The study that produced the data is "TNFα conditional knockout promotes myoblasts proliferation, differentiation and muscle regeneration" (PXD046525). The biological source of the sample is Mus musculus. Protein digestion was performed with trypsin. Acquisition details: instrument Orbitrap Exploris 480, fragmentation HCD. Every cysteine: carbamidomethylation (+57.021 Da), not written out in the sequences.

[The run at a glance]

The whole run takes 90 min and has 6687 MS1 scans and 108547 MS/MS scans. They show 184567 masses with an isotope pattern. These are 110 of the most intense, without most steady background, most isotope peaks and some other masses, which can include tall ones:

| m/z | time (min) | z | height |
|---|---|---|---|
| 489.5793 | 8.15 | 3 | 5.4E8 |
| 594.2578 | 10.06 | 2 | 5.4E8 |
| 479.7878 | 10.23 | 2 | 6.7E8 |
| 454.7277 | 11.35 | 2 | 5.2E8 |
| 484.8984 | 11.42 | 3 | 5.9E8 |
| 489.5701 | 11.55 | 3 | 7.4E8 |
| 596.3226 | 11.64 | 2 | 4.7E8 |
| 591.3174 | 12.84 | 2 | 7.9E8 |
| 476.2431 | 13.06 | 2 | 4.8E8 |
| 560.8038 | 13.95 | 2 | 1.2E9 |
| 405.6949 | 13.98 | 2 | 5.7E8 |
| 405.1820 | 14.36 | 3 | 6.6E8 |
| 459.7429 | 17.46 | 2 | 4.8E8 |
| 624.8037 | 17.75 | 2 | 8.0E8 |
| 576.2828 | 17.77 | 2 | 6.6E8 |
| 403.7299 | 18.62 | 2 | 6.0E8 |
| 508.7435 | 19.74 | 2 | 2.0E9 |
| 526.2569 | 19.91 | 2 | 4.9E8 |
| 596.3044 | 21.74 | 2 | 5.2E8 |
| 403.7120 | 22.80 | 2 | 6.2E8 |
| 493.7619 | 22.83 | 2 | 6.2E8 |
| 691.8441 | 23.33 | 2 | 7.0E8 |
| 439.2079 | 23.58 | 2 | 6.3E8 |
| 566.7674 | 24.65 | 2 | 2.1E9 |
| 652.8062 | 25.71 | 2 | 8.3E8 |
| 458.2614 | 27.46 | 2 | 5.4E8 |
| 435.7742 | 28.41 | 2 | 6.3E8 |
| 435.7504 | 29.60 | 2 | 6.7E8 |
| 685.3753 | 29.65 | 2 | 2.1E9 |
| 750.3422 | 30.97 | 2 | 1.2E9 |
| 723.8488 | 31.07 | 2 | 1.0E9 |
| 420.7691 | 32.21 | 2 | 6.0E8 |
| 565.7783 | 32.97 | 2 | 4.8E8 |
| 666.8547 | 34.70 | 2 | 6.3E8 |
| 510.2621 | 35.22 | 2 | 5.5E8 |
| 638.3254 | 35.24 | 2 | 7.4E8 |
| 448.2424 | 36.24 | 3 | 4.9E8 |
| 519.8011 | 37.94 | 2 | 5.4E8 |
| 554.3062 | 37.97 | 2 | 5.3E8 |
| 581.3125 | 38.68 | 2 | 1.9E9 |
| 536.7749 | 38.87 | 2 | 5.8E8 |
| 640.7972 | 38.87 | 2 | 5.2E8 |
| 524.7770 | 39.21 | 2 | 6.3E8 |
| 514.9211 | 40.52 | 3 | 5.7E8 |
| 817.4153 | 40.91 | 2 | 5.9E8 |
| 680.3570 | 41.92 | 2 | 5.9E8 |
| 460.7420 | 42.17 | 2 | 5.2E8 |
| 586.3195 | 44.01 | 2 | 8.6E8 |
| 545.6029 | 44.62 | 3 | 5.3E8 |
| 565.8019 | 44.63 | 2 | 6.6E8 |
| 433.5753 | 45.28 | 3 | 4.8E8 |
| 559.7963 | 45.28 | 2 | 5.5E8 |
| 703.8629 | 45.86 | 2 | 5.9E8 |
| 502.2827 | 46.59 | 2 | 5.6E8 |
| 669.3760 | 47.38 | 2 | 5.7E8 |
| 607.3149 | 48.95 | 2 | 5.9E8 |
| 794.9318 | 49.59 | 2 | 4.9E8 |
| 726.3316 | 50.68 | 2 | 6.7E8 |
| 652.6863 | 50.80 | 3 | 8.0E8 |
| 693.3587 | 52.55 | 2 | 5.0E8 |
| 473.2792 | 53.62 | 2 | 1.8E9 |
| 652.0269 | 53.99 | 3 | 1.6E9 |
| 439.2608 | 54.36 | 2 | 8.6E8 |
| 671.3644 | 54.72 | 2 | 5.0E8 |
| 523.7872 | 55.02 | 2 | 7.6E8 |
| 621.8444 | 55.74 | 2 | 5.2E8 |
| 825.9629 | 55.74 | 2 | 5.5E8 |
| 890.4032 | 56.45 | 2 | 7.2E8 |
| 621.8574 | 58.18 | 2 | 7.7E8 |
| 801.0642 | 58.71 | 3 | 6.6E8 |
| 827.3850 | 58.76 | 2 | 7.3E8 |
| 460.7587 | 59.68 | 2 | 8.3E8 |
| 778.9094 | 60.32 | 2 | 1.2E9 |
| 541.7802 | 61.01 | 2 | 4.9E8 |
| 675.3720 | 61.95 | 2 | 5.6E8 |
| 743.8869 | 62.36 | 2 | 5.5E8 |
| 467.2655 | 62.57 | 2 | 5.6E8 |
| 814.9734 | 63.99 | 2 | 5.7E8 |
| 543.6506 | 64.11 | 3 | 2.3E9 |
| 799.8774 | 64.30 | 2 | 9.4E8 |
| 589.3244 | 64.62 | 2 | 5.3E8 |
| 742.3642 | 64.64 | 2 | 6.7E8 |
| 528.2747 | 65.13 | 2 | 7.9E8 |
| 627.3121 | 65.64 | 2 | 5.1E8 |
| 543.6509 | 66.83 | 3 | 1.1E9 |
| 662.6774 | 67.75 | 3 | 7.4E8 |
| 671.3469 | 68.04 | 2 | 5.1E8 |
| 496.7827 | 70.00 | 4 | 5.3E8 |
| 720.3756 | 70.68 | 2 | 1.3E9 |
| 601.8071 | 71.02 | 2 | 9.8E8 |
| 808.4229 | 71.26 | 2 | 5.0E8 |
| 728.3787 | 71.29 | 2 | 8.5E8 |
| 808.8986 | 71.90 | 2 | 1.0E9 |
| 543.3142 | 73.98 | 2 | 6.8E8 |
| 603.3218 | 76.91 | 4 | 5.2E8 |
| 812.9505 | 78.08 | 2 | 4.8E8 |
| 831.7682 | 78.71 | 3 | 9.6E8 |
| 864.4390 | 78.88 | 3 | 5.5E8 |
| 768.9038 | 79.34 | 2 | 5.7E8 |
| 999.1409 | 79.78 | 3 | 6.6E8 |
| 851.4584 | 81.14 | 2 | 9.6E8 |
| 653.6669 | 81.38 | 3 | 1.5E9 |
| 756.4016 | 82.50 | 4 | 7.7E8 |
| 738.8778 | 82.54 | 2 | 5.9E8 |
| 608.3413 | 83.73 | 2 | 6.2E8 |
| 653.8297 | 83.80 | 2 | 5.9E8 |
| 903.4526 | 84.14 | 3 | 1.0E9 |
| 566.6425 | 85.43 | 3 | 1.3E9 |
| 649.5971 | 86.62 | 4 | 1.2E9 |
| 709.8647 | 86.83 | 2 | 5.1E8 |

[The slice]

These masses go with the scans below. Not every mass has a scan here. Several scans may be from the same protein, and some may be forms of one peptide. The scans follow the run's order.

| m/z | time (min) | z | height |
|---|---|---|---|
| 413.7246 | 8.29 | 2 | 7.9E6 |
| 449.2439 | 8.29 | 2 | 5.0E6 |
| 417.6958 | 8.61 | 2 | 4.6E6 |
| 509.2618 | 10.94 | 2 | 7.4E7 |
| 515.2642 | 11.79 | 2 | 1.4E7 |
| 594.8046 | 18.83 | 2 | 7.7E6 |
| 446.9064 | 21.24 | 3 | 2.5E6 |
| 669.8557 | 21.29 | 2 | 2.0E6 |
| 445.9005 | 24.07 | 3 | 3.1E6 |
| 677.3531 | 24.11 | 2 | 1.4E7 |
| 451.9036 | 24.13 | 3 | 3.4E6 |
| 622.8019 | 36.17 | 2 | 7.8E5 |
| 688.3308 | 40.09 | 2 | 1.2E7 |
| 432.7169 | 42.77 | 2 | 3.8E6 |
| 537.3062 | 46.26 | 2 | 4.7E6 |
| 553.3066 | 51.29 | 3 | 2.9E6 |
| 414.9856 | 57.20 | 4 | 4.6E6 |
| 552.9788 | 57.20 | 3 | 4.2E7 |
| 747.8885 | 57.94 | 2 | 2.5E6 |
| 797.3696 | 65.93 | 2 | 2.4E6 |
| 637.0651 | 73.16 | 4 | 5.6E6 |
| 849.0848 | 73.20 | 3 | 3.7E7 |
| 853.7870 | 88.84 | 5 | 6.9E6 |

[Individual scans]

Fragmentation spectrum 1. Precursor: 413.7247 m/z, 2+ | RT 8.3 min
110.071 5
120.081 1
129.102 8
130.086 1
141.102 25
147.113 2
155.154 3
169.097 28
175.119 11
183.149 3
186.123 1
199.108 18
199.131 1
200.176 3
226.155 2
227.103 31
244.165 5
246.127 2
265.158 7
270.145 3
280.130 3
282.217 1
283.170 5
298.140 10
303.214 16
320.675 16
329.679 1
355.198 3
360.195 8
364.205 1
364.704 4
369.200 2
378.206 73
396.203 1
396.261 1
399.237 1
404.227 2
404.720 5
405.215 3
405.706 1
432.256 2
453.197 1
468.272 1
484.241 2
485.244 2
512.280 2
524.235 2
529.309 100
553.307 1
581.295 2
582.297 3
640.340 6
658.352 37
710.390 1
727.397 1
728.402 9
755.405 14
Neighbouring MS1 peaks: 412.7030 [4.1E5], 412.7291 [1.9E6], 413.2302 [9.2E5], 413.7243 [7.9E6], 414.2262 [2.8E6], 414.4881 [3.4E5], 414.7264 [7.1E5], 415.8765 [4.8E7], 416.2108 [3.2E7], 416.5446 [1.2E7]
Likeliest peptide: APEPEKR
Match confidence: 99%
Not ruled out: none found
Peaks accounted for:
- a2, 141.10
- b2, 169.10
- y1, 175.12
- internal-PE-CO, 199.11
- internal-PE, 227.10
- y4++, 265.16
- a3, 270.15
- b3-H2O, 280.13
- b3, 298.14
- y2, 303.21
- y5-H2O++, 320.68
- y5++, 329.68
- internal-PEK, 355.20
- y6-H2O++, 369.20
- y6++, 378.21
- prec-H2O++, 404.72
- prec-NH3++, 405.22
- y3, 432.26
- internal-PEPE, 453.20
- internal-EPEK, 484.24
- y4-NH3, 512.28
- b5, 524.24
- y4, 529.31
- internal-PEPEK, 581.30
- y5-H2O, 640.34
- y5, 658.35
- y6, 755.41

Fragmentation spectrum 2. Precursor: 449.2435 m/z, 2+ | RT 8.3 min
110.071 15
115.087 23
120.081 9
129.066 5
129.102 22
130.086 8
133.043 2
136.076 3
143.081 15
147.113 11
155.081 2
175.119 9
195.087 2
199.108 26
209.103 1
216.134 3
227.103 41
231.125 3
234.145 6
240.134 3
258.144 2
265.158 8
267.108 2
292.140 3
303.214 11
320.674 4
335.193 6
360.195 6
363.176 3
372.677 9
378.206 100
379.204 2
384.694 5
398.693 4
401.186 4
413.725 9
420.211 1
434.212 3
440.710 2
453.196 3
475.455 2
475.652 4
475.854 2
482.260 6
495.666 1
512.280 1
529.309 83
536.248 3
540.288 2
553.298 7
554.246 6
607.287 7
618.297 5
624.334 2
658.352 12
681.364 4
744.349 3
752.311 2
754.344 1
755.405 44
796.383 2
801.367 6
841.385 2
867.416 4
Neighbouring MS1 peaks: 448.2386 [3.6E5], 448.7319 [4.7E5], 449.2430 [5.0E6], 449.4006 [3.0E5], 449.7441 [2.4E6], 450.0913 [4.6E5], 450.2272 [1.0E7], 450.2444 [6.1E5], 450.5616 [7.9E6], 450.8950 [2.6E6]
Compared with scan 1, this peptide measures about 71.04 Da heavier. The two peak together, so the shorter may have broken off the longer in the ion source. Recurring here: scan 1's y1, y2, y4, y4++, y5, y6 and y6++. Moved by the same mass: that scan's b2 to 240.13 (b3 here).
Likeliest peptide: AAPEPEKR
Match confidence: 99%
Not ruled out: none found
Peaks accounted for:
- a2, 115.09
- b2, 143.08
- y1, 175.12
- internal-PE-CO, 199.11
- internal-PE, 227.10
- b3, 240.13
- internal-EK, 258.14
- y4++, 265.16
- y2, 303.21
- y5-H2O++, 320.67
- y6++, 378.21
- y7++, 413.73
- internal-PEPE, 453.20
- y4-NH3, 512.28
- y4, 529.31
- y5, 658.35
- y6, 755.41

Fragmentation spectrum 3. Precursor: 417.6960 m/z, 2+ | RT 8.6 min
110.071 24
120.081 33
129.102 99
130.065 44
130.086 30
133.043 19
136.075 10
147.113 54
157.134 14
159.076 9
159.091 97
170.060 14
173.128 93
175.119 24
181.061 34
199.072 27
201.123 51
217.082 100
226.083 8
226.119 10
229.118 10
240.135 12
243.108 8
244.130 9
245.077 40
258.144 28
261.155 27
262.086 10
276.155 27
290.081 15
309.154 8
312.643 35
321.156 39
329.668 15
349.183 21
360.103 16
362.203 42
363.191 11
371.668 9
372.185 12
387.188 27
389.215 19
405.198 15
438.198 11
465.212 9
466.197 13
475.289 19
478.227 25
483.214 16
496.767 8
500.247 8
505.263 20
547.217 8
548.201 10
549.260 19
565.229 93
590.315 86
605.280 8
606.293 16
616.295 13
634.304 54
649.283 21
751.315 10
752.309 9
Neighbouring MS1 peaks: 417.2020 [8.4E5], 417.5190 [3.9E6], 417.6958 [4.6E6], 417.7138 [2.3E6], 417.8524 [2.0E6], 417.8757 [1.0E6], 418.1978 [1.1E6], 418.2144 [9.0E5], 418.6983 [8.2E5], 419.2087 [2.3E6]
Likeliest peptide: DEDLTNK
Match confidence: 95%
Not ruled out: none found
Peaks accounted for:
- y1-H2O, 129.10
- y1-NH3, 130.09
- y1, 147.11
- a2, 217.08
- y2-NH3, 244.13
- b2, 245.08
- y2, 261.16
- b3, 360.10
- y3, 362.20
- y4, 475.29
- y5, 590.32

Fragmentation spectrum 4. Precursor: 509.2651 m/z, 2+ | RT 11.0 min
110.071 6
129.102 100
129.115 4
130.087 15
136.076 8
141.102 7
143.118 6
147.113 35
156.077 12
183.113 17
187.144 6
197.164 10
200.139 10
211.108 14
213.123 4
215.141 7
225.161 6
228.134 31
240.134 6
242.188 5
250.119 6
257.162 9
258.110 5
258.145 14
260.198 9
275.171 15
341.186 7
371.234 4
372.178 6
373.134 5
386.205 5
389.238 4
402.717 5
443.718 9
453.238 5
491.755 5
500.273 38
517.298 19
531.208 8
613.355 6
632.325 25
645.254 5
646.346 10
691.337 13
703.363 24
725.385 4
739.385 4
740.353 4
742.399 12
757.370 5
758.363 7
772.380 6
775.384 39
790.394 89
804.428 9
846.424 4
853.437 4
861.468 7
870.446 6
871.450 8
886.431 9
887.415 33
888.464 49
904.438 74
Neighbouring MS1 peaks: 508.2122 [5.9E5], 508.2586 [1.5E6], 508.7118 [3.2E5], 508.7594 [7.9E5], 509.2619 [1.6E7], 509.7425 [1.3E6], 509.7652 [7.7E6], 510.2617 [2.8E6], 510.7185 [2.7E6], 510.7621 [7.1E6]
Likeliest peptide: INSADQEIK
Match confidence: 99%
Not ruled out: none found
Peaks accounted for:
- y1-H2O, 129.10
- y1-NH3, 130.09
- y1, 147.11
- a2, 200.14
- b2-NH3, 211.11
- b2, 228.13
- y2-H2O, 242.19
- internal-QE, 258.11
- y2, 260.20
- internal-DQE, 373.13
- b4, 386.21
- y3, 389.24
- y8-H2O++, 443.72
- y4-NH3, 500.27
- y4, 517.30
- y5, 632.33
- y6, 703.36
- y7-H2O, 772.38
- y7, 790.39
- y8-H2O, 886.43
- y8-NH3, 887.42
- y8, 904.44

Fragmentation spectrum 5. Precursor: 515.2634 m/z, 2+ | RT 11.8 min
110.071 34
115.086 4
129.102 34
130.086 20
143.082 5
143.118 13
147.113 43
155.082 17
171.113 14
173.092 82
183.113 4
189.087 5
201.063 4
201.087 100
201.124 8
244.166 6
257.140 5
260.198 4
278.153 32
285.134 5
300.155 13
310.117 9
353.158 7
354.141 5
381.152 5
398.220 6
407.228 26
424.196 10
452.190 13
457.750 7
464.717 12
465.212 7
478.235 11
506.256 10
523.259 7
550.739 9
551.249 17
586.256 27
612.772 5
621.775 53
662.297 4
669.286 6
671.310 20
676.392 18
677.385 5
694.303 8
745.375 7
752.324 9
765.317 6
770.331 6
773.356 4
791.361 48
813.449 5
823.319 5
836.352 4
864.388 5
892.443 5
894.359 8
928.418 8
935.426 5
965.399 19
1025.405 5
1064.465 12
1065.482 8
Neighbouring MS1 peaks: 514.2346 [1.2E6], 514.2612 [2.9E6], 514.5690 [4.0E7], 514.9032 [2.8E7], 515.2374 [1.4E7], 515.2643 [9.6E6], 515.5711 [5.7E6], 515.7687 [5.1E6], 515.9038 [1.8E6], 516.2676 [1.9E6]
Likeliest peptide: DTHSEVTLK
Match confidence: 99%
Not ruled out: none found
Peaks accounted for:
- immonium H, 110.07
- y1-H2O, 129.10
- y1-NH3, 130.09
- y1, 147.11
- a2, 189.09
- y2, 260.20
- b3, 354.14
- y7-H2O++, 398.22
- y7++, 407.23
- y8++, 457.75
- prec-H2O++, 506.26
- b6, 669.29
- y6, 676.39
- b7-H2O, 752.32
- b7, 770.33
- y7, 813.45
Likely co-fragmented peptide: AEVAAGDHPTDAEMK/3 at m/z 514.57, with b2 201.09, y2 278.15, b3 300.16, y4 478.24, y7 791.36, y8 928.42, b11 1064.47

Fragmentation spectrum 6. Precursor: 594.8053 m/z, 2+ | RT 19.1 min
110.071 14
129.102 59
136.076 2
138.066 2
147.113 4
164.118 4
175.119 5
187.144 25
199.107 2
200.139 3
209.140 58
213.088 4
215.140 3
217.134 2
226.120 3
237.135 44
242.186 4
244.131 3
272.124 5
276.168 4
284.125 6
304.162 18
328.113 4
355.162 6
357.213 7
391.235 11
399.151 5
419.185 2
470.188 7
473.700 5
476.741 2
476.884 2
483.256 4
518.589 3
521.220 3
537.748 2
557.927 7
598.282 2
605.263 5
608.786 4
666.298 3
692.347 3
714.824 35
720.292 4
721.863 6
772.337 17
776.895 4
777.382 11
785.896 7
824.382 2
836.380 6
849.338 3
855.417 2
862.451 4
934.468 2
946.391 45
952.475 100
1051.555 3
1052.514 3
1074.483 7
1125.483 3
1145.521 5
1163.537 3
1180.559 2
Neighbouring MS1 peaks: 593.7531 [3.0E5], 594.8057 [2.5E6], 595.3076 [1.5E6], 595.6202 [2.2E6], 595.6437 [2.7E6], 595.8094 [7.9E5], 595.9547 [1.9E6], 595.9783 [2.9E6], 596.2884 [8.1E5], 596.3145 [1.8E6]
Likeliest peptide: HVPYSLSETR
Match confidence: 99%
Not ruled out: none found
Peaks accounted for:
- immonium H, 110.07
- immonium Y, 136.08
- y1, 175.12
- a2, 209.14
- b2, 237.14
- y2, 276.17
- y8++, 476.74
- y7, 855.42
- y8-H2O, 934.47
- y8, 952.48
- y9, 1051.56
Likely co-fragmented peptide: IKDPDAAKPEDWDER/3 at m/z 595.62, with b2 242.19, y2 304.16, b3 357.21, y5 720.29, y6 849.34, y7 946.39, y8 1074.48, y9 1145.52

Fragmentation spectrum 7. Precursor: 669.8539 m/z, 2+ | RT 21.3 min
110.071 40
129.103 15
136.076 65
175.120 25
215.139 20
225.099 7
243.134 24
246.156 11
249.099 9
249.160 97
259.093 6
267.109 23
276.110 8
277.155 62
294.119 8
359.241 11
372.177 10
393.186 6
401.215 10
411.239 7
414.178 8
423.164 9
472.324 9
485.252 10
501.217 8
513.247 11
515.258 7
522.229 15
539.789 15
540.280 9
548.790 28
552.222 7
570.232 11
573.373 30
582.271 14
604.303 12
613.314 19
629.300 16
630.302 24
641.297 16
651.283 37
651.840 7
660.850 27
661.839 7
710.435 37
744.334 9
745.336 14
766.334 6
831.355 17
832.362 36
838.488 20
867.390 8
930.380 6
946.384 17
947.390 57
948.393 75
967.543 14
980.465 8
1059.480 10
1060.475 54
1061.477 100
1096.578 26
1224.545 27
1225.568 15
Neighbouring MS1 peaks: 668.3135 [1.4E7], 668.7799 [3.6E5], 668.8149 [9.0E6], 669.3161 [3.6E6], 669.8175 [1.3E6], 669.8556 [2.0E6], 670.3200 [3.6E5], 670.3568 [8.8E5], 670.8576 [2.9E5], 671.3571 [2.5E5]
Likeliest peptide: LEEEQHTLLAR
Match confidence: 99%
Not ruled out: none found
Peaks accounted for:
- immonium H, 110.07
- y1, 175.12
- a2, 215.14
- b2, 243.13
- y2, 246.16
- y3, 359.24
- b3, 372.18
- y7-NH3++, 411.24
- y4, 472.32
- b4, 501.22
- y9-H2O++, 539.79
- y9-NH3++, 540.28
- y9++, 548.79
- y5, 573.37
- y10-H2O++, 604.30
- y10++, 613.31
- prec-H2O++, 660.85
- y6, 710.44
- b6, 766.33
- y7, 838.49
- b7, 867.39
- y8, 967.54
- b8, 980.47
- y9, 1096.58

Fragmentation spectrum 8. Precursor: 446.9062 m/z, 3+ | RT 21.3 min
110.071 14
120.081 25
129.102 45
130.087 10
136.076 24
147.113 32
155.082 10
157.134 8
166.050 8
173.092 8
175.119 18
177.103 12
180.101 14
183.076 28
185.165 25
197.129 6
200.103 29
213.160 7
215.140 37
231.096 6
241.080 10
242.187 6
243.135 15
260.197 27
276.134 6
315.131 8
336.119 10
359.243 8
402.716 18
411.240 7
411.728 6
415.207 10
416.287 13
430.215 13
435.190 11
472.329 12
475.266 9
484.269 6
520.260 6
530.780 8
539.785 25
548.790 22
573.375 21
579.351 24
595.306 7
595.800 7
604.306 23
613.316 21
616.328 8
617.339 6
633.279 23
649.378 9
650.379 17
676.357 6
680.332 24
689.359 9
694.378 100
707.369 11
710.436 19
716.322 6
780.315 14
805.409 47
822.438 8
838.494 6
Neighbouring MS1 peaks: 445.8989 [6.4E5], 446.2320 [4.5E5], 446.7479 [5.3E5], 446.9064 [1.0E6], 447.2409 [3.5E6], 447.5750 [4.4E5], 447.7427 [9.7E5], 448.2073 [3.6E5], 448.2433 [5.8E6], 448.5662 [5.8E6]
The same neutral mass as scan 7, in a different charge state and at about the same time. The peaks in common include that scan's y1, y3, y4, y5, y6, y7, y9++ and y10++.
Likeliest peptide: LEEEQHTLLAR
Match confidence: 99%
Not ruled out: none found
Peaks accounted for:
- immonium H, 110.07
- y1, 175.12
- a2, 215.14
- b2, 243.14
- y3, 359.24
- y7-NH3++, 411.24
- y4, 472.33
- y8-H2O++, 475.27
- y8++, 484.27
- y9-H2O++, 539.79
- y9++, 548.79
- y5, 573.38
- y10-H2O++, 604.31
- y10++, 613.32
- y6, 710.44
- y7, 838.49

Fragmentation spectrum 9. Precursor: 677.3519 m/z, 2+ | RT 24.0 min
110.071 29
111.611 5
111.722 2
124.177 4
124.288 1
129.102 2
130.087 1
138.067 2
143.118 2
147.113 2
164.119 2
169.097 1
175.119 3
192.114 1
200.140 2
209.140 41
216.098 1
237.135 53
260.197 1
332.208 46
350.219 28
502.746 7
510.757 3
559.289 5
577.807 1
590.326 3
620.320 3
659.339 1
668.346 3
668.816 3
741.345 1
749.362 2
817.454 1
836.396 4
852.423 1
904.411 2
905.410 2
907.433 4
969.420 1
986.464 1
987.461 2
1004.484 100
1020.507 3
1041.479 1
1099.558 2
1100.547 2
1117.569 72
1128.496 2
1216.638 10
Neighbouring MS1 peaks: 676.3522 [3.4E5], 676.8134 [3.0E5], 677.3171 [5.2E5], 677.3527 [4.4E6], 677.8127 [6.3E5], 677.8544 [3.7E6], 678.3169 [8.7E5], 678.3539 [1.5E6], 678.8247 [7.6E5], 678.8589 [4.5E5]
Likeliest peptide: HVLPASETACLR
Match confidence: 99%
Not ruled out: none found
Peaks accounted for:
- immonium H, 110.07
- internal-PA, 169.10
- y1, 175.12
- a2, 209.14
- b2, 237.14
- b3-H2O, 332.21
- b3, 350.22
- y9++, 502.75
- y10++, 559.29
- y5, 620.32
- prec-H2O++, 668.35
- y6, 749.36
- y7, 836.40
- y8, 907.43
- y9-NH3, 987.46
- y9, 1004.48
- y10-H2O, 1099.56
- y10-NH3, 1100.55
- y10, 1117.57
- y11, 1216.64

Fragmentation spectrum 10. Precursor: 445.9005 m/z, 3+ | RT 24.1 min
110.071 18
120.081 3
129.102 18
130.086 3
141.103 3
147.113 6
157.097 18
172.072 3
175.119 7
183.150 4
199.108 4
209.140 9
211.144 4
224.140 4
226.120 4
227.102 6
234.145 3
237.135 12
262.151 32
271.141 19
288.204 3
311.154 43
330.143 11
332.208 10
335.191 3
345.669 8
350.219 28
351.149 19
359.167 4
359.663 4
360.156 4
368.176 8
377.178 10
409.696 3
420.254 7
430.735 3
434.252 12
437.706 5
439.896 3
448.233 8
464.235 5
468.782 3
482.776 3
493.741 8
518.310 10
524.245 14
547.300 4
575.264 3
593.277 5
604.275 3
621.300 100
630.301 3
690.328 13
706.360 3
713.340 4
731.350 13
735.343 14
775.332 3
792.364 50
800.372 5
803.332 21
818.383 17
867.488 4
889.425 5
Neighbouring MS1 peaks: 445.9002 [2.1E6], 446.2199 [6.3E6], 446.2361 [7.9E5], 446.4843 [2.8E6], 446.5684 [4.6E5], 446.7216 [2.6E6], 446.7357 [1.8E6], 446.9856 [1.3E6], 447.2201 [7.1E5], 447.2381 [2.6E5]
Against scan 9, this peptide measures about 18.01 Da lighter. Shared peaks include scan 9's b2, b3 and y1. Shifted by that mass, divided by the ion's charge: scan 9's y6 to 731.35, y7 to 818.38, y8 to 889.43, y9++ to 493.74.
Likeliest peptide: HVLPASET(-18.01)ACLR
Match confidence: 65%
Not ruled out: HVLPASE(-18.01)TACLR (prob. 20%)
Localization is not certain.
Peaks accounted for (best match):
- immonium H, 110.07
- y1, 175.12
- a2, 209.14
- b4++, 224.14
- b2, 237.14
- y2, 288.20
- b3-H2O, 332.21
- b3, 350.22
- y7++, 409.70
- prec-H2O+++, 439.90
- y3, 448.23
- y9++, 493.74
- b5, 518.31
- y6-H2O, 713.34
- y6, 731.35
- y7-H2O, 800.37
- y7, 818.38
- y8, 889.43

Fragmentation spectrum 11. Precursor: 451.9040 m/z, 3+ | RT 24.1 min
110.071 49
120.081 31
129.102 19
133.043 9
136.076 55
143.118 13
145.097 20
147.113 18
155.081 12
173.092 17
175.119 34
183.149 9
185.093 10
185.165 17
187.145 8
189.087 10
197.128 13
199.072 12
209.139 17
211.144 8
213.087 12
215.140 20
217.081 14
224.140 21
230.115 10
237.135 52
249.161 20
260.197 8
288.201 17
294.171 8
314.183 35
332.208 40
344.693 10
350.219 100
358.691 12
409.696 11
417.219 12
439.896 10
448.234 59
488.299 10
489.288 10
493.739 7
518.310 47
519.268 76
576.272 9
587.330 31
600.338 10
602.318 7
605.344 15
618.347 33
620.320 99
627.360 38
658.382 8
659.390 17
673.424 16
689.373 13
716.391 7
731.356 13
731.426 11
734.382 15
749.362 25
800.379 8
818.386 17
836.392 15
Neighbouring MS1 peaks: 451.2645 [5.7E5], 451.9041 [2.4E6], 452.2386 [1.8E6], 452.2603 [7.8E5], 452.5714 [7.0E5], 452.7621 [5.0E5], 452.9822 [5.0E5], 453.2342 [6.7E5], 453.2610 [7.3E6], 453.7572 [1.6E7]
Same neutral mass as scan 9, in a different charge state and at about the same time. The peaks in common include that scan's b2, b3, y1, y5, y6 and y7.
Likeliest peptide: HVLPASETACLR
Match confidence: 99%
Not ruled out: none found
Peaks accounted for:
- immonium H, 110.07
- immonium C(cam), 133.04
- internal-TA-CO, 145.10
- internal-TA-H2O, 155.08
- internal-TA, 173.09
- y1, 175.12
- internal-LP-CO, 183.15
- internal-SE-CO, 189.09
- internal-SE-H2O, 199.07
- a2, 209.14
- internal-LP, 211.14
- internal-SE, 217.08
- b4++, 224.14
- b2, 237.14
- y2, 288.20
- b6-H2O++, 294.17
- b3-H2O, 332.21
- b3, 350.22
- b7-H2O++, 358.69
- y7-H2O++, 409.70
- y3, 448.23
- y9-H2O++, 493.74
- b5, 518.31
- y4, 519.27
- b6-H2O, 587.33
- b6, 605.34
- y5, 620.32
- y6-H2O, 731.36
- b7, 734.38
- y6, 749.36
- y7-H2O, 818.39
- y7, 836.39

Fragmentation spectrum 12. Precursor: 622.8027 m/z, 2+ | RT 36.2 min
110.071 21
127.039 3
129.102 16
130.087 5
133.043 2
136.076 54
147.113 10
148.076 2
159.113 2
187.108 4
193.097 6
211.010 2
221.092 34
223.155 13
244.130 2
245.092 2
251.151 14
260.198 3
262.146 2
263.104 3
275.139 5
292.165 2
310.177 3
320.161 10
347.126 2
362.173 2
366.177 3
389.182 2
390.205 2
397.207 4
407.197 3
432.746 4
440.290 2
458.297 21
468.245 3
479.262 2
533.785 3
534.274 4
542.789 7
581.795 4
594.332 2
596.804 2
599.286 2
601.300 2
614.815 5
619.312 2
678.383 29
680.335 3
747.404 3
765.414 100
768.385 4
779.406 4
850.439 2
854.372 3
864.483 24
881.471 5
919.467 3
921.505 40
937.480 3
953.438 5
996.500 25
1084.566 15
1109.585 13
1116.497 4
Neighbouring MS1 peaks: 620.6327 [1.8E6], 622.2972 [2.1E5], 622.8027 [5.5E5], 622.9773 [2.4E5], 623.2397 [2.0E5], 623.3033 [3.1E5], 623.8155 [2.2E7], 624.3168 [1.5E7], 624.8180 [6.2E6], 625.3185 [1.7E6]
Likeliest peptide: KYVGFDSWDK
Match confidence: 90%
Not ruled out: none found
Peaks accounted for:
- y1-H2O, 129.10
- y1-NH3, 130.09
- immonium Y, 136.08
- y1, 147.11
- y2-H2O, 244.13
- b2-NH3, 275.14
- b2, 292.17
- y7, 854.37
- y8, 953.44
- y9, 1116.50

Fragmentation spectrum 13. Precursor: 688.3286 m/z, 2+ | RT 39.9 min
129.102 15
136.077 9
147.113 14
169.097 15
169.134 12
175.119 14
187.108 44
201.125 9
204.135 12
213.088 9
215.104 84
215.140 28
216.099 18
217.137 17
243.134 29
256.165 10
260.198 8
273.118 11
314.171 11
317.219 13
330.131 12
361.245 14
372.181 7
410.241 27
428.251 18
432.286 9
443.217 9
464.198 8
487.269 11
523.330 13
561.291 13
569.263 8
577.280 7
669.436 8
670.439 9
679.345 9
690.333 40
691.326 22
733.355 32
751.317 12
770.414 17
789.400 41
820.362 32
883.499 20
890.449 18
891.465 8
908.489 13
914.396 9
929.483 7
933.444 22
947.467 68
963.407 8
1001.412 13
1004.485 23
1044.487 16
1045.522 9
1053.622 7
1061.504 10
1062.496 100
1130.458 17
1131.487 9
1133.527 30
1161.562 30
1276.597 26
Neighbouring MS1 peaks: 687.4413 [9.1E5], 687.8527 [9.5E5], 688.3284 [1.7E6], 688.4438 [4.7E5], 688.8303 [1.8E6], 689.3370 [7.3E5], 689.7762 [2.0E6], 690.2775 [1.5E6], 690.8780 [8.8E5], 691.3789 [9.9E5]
Likeliest peptide: LEEALENLCER
Match confidence: 99%
Not ruled out: none found
Peaks accounted for:
- y1, 175.12
- a2, 215.14
- b2, 243.13
- b3, 372.18
- b4, 443.22
- y3, 464.20
- y4, 577.28
- y5, 691.33
- y6, 820.36
- y7, 933.44
- y8, 1004.49
- y9, 1133.53

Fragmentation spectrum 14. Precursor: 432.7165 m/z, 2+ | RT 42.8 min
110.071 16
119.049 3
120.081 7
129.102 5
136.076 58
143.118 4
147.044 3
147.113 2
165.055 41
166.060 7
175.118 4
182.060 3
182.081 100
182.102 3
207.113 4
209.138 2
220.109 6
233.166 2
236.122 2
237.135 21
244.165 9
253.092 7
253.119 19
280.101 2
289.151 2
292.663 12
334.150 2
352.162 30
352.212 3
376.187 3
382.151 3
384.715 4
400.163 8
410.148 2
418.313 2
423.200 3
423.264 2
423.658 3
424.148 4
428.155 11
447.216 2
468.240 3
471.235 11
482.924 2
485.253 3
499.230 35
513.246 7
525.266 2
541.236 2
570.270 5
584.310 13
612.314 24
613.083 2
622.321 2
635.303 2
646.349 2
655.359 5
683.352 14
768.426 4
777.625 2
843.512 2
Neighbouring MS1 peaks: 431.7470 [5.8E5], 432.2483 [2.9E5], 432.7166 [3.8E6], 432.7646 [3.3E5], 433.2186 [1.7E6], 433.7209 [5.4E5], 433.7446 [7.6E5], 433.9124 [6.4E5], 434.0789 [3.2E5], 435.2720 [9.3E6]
Likeliest peptide: VHDFIAY
Match confidence: 95%
Not ruled out: none found
Peaks accounted for:
- immonium H, 110.07
- immonium F, 120.08
- immonium Y, 136.08
- y1, 182.08
- a2, 209.14
- b2, 237.14
- internal-HD, 253.09
- y2, 253.12
- b3-H2O, 334.15
- b3, 352.16
- internal-DFI, 376.19
- internal-HDF, 400.16
- a4, 471.24
- b4, 499.23
- internal-HDFI, 513.25
- b5, 612.31
- a6, 655.36
- b6, 683.35

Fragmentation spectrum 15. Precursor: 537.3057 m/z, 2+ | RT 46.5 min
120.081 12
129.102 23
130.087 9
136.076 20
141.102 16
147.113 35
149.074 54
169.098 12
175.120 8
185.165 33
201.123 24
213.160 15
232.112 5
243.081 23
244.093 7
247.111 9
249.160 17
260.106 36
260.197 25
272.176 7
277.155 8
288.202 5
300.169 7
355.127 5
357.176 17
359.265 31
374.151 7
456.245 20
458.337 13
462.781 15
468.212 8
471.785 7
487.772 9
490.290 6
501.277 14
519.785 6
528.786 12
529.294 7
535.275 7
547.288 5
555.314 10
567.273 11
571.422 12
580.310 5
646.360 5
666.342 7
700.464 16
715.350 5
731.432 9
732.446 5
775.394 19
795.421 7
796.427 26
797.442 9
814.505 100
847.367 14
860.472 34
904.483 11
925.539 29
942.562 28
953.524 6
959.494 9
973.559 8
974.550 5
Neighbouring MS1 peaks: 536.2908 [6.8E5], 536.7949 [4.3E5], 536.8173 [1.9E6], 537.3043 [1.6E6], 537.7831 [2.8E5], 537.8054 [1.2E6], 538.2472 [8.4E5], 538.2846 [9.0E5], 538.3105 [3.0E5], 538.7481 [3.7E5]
Likeliest peptide: MQNELVVLK
Match confidence: 99%
Not ruled out: none found
Peaks accounted for:
- y1-H2O, 129.10
- y1-NH3, 130.09
- y1, 147.11
- internal-LV-CO, 185.17
- internal-LV, 213.16
- a2, 232.11
- b2-NH3, 243.08
- internal-NE, 244.09
- b2, 260.11
- y2, 260.20
- internal-NEL, 357.18
- y3, 359.27
- b3, 374.15
- internal-NELV, 456.25
- y4, 458.34
- y8-H2O++, 462.78
- y8++, 471.79
- prec-NH3++, 528.79
- y5, 571.42
- y6, 700.46
- b6, 715.35
- y7, 814.51
- y8-NH3, 925.54
- y8, 942.56

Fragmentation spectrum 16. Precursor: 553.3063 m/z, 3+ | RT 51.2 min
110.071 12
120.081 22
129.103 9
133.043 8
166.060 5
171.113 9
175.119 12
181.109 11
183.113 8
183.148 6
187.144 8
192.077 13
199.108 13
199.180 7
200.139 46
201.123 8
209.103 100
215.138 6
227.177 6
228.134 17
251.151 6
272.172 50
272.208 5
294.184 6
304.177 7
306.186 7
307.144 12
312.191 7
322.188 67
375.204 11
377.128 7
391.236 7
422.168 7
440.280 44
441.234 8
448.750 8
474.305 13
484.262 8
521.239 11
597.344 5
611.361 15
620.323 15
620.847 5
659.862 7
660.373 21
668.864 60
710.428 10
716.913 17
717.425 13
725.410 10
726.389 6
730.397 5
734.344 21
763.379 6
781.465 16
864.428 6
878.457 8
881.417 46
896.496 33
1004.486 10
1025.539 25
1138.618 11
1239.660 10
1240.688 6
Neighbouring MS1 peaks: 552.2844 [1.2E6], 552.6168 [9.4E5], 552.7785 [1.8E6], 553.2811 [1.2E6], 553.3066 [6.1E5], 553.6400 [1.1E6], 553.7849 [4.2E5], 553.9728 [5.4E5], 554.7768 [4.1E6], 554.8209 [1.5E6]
Likeliest peptide: AHLPTIEN(+0.98)AVHSVLR
Match confidence: 99%
Not ruled out: none found
Peaks accounted for:
- immonium H, 110.07
- internal-AV, 171.11
- y1, 175.12
- a2, 181.11
- internal-TI-CO, 187.14
- internal-PT, 199.11
- b2, 209.10
- internal-TI, 215.14
- internal-HL, 251.15
- b3-H2O, 304.18
- y5++, 306.19
- internal-LPT, 312.19
- b3, 322.19
- y7++, 391.24
- internal-PTIE, 441.23
- y8++, 448.75
- y4, 474.31
- y5, 611.36
- y12-H2O++, 659.86
- y12++, 668.86
- y6, 710.43
- y13++, 725.41
- y7, 781.47
- y8, 896.50
- y9, 1025.54
- y10, 1138.62
- y11, 1239.66

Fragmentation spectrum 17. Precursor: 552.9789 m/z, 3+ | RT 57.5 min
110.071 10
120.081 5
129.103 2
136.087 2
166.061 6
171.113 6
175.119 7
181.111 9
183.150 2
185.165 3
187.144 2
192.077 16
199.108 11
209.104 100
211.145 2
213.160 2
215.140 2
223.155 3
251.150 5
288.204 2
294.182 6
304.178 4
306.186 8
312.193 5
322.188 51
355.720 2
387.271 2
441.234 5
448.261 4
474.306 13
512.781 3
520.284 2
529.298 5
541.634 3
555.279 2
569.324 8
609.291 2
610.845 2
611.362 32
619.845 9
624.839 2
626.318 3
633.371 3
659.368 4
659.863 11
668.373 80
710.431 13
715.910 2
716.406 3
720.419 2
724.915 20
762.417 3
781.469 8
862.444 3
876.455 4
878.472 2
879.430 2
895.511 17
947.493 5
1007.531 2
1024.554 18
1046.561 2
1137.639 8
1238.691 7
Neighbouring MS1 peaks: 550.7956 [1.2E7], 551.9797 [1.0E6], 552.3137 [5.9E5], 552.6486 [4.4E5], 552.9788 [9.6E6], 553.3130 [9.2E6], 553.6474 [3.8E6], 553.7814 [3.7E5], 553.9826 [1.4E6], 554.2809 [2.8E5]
Compared with scan 16, this peptide measures about 0.98 Da lighter. Recurring here: that scan's b2, b3, y1, y4, y5, y5++, y6 and y7. Moved by the same mass, divided by the ion's charge: scan 16's y8 to 895.51, y8++ to 448.26, y9 to 1024.55, y10 to 1137.64, y11 to 1238.69.
Likeliest peptide: AHLPTIENAVHSVLR
Match confidence: 99%
Not ruled out: none found
Peaks accounted for:
- immonium H, 110.07
- internal-AV, 171.11
- y1, 175.12
- a2, 181.11
- internal-LP-CO, 183.15
- internal-VL-CO, 185.17
- internal-TI-CO, 187.14
- internal-PT, 199.11
- b2, 209.10
- internal-LP, 211.15
- internal-VL, 213.16
- internal-TI, 215.14
- internal-HL-CO, 223.16
- internal-HL, 251.15
- y2, 288.20
- internal-LPT-H2O, 294.18
- b3-H2O, 304.18
- y5++, 306.19
- internal-LPT, 312.19
- b3, 322.19
- y6++, 355.72
- y3, 387.27
- internal-PTIE, 441.23
- y8++, 448.26
- y4, 474.31
- y9++, 512.78
- b5, 520.28
- y14+++, 529.30
- internal-PTIEN, 555.28
- y10++, 569.32
- y11-H2O++, 610.85
- y5, 611.36
- y11++, 619.85
- internal-PTIENA, 626.32
- b6, 633.37
- y12-H2O++, 659.37
- y12-NH3++, 659.86
- y12++, 668.37
- y6, 710.43
- y13-H2O++, 715.91
- y13-NH3++, 716.41
- y13++, 724.92
- b7, 762.42
- y7, 781.47
- b8, 876.46
- y8, 895.51
- b9, 947.49
- y9-NH3, 1007.53
- y9, 1024.55
- b10, 1046.56
- y10, 1137.64
- y11, 1238.69

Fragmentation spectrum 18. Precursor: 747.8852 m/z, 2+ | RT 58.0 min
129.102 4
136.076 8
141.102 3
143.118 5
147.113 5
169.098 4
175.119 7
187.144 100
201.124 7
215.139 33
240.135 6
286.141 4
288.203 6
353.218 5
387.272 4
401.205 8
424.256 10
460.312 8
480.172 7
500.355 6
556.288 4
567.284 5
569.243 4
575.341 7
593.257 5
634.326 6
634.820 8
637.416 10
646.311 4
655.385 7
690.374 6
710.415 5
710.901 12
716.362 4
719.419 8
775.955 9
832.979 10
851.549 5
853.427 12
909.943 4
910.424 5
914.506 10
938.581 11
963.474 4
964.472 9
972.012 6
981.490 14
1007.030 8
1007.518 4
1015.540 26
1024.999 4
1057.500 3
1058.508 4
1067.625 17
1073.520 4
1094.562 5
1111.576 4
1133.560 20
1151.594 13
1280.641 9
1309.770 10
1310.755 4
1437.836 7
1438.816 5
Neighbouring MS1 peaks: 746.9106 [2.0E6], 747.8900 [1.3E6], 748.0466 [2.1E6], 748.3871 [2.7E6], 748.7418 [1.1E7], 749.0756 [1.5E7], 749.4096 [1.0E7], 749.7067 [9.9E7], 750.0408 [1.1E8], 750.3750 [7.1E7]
Likeliest peptide: TLEGIQYDN(+0.98)SLLK
Match confidence: 90%
Not ruled out: none found
Peaks accounted for:
- y1-H2O, 129.10
- immonium Y, 136.08
- y1, 147.11
- a2, 187.14
- internal-SL, 201.12
- b2, 215.14
- b4, 401.21
- y4, 460.31
- y5, 575.34
- y6, 690.37
- y7, 853.43
- y8-H2O, 963.47
- y8-NH3, 964.47
- y8, 981.49
- y9, 1094.56
- y10, 1151.59
- y11, 1280.64

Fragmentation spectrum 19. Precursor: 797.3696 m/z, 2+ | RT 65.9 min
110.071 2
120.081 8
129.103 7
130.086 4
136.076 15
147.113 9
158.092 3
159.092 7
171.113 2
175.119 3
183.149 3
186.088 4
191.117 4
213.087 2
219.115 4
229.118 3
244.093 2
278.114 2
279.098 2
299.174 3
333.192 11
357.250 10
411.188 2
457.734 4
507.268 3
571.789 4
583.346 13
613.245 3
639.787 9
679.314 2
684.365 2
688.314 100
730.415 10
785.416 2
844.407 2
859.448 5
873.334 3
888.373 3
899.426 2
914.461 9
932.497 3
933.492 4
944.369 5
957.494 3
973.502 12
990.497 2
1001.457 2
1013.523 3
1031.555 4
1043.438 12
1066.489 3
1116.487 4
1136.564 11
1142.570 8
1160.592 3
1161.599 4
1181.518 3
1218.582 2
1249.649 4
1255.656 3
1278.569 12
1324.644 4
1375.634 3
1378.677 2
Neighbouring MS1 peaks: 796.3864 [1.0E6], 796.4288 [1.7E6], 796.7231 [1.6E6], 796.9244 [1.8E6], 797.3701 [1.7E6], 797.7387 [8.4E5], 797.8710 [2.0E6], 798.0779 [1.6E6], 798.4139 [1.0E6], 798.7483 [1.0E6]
Likeliest peptide: none found
Part of the spectrum fits: NALKQETEVELYNEFPEPIK/3 at m/z 797.74, with y1 147.11, b2 186.09, b3 299.17, y3 357.25, y5 583.35, b6 684.37, y6 730.42, b7 785.42, b8 914.46, y8 973.50, b9 1013.52, y9 1136.56, b10 1142.57, y10 1249.65, b11 1255.66

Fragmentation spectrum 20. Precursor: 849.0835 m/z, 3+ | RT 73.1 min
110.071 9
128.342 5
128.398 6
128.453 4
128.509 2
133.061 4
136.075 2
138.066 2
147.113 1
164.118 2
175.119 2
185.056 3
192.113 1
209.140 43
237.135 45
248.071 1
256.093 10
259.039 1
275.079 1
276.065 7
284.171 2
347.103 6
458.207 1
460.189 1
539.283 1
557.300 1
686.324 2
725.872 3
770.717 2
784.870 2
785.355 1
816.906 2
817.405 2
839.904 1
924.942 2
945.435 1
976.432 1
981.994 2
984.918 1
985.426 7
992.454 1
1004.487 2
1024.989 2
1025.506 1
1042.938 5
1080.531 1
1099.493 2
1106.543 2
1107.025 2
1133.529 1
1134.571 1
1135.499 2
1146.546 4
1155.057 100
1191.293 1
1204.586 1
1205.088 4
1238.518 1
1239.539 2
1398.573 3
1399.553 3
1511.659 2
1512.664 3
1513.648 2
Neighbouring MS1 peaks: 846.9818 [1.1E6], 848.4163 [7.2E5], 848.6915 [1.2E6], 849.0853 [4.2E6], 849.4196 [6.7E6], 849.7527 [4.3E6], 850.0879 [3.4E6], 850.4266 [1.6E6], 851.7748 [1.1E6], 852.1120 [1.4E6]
Relative to scan 13, this peptide measures about 1169.59 Da heavier. The peaks in common include scan 13's y1, y8 and y9.
Likeliest peptide: HVPYSLSETRLEEALENLCER
Match confidence: 90%
Not ruled out: none found
Peaks accounted for:
- immonium H, 110.07
- immonium Y, 136.08
- y1, 175.12
- a2, 209.14
- b2, 237.14
- y13++, 816.91
- y13++ isotope, 817.41
- y15++, 924.94
- y8, 1004.49
- y17++, 1024.99
- y18++, 1106.54
- y9, 1133.53
- y19-NH3++, 1146.55
- y19++, 1155.06
- y20++, 1204.59

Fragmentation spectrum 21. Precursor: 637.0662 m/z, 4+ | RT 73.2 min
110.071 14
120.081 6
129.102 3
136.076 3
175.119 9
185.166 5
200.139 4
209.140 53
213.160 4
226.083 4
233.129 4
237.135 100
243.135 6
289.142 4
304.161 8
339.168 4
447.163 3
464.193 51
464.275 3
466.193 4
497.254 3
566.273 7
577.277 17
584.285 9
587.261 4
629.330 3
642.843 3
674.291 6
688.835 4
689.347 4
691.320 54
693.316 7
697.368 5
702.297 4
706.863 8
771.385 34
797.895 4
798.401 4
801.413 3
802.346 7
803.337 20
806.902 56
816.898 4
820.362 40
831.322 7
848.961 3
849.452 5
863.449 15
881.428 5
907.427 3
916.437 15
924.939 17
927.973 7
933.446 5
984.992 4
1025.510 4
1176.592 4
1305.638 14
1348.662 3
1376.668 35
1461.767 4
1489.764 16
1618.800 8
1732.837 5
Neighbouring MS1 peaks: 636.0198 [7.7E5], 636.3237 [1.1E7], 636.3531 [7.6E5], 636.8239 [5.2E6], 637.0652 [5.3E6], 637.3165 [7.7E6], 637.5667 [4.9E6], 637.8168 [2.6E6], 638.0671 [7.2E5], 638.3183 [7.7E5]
The same neutral mass as scan 20, at another charge and at about the same time. Shared peaks include scan 20's b2, y1, y13++ and y15++.
Likeliest peptide: HVPYSLSETRLEEALENLCER
Match confidence: 99%
Not ruled out: none found
Peaks accounted for:
- immonium H, 110.07
- immonium Y, 136.08
- y1, 175.12
- a2, 209.14
- b2, 237.14
- internal-LE, 243.14
- y4++, 289.14
- y2, 304.16
- y3-NH3, 447.16
- y3, 464.19
- b4, 497.25
- b5-H2O, 566.27
- y4, 577.28
- b5, 584.29
- y5-NH3, 674.29
- y5, 691.32
- b6, 697.37
- b12++, 706.86
- b13++, 771.39
- b14-H2O++, 797.90
- b14-H2O++ isotope, 798.40
- y6-H2O, 802.35
- y6-NH3, 803.34
- b14++, 806.90
- y13++, 816.90
- y6, 820.36
- b15++, 863.45
- y14++, 881.43
- y15++, 924.94
- b16++, 927.97
- y7, 933.45
- b17++, 984.99

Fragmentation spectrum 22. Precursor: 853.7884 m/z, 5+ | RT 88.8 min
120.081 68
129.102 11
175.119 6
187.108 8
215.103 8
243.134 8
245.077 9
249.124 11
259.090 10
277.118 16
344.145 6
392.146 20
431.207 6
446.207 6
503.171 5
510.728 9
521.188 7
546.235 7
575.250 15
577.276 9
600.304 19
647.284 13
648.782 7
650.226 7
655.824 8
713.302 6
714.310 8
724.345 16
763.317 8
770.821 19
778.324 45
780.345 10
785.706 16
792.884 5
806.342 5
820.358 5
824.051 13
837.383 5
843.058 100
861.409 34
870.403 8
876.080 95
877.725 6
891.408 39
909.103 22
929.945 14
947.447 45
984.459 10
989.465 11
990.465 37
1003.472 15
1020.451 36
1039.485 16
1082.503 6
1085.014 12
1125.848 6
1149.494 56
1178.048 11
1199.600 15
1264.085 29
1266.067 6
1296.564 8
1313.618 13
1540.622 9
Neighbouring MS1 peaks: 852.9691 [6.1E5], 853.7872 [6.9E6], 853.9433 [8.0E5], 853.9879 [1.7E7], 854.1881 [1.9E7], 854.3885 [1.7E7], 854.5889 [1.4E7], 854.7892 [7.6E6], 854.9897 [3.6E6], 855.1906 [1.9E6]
Likeliest peptide: KQCETMLEEFEDVVGDWYFHHQEQPLQHFLCER
Match confidence: 99%
Not ruled out: none found
Peaks accounted for:
- b2-H2O++, 120.08
- y1, 175.12
- internal-DV-CO, 187.11
- internal-DV, 215.10
- internal-LE, 243.13
- internal-ED, 245.08
- internal-EF-CO, 249.12
- internal-EF, 277.12
- internal-EDV, 344.15
- internal-FED, 392.15
- y6++, 431.21
- b7++, 446.21
- b8++, 510.73
- internal-EFED, 521.19
- b4, 546.24
- b9++, 575.25
- y4, 577.28
- y9++, 600.30
- b5, 647.28
- b10++, 648.78
- y10-NH3++, 655.82
- b11++, 713.30
- y5, 724.35
- b12++, 770.82
- b6, 778.32
- y17+++, 785.71
- y12++, 792.88
- b13++, 820.36
- y18+++, 824.05
- y19+++, 843.06
- y6, 861.41
- y20+++, 876.08
- b7, 891.41
- y21+++, 909.10
- y14++, 929.95
- y22+++, 947.45
- y7, 989.47
- y23+++, 990.47
- y15++, 1003.47
- b8, 1020.45
- y24+++, 1039.49
- y25+++, 1082.50
- y16++, 1085.01
- b9, 1149.49
- y17++, 1178.05
- y9, 1199.60
- y19++, 1264.09
- b10, 1296.56
- y20++, 1313.62
- b12, 1540.62

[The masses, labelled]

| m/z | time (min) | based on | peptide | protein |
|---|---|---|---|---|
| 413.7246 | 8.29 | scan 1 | APEPEKR | Ikbip |
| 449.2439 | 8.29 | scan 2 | AAPEPEKR | Ikbip |
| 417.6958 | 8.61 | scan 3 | DEDLTNK | Ikbip |
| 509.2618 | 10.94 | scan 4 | INSADQEIK | Ikbip |
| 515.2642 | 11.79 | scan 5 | DTHSEVTLK | Ikbip |
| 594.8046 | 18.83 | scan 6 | HVPYSLSETR | Cnpy4 |
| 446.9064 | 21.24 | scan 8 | LEEEQHTLLAR | Ikbip |
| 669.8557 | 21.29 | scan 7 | LEEEQHTLLAR | Ikbip |
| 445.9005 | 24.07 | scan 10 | HVLPASET(-18.01)ACLR (site uncertain) | Cnpy4 |
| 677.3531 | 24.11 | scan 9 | HVLPASETACLR | Cnpy4 |
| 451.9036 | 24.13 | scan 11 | HVLPASETACLR | Cnpy4 |
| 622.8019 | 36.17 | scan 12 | KYVGFDSWDK | Usp15 |
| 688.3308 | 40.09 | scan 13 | LEEALENLCER | Cnpy4 |
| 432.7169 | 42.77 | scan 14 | VHDFIAY | Ikbip |
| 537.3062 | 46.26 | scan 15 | MQNELVVLK | Ikbip |
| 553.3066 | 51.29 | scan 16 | AHLPTIEN(+0.98)AVHSVLR | a variant or close relative of Ikbip |
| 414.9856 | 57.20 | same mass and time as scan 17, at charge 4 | AHLPTIENAVHSVLR | a variant or close relative of Ikbip |
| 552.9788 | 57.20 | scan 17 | AHLPTIENAVHSVLR | a variant or close relative of Ikbip |
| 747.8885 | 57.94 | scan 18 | TLEGIQYDN(+0.98)SLLK | Ikbip |
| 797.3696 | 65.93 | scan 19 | no label | - |
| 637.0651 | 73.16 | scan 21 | HVPYSLSETRLEEALENLCER | Cnpy4 |
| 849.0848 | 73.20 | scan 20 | HVPYSLSETRLEEALENLCER | Cnpy4 |
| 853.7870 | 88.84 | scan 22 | KQCETMLEEFEDVVGDWYFHHQEQPLQHFLCER | Cnpy4 |

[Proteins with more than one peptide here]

- Scans 1, 2, 3, 4, 5, 7, 8, 14, 15, 16, 17 and 18: 10 peptides of Inhibitor of nuclear factor kappa-B kinase-interacting protein (Ikbip, Q9DBZ1) or of its close relatives.
- Scans 6, 9, 10, 11, 13, 20, 21 and 22: 5 peptides of Protein canopy homolog 4 (Cnpy4, Q8BQ47). These scans cover residues 82-102 and 160-204 of its 245 residues.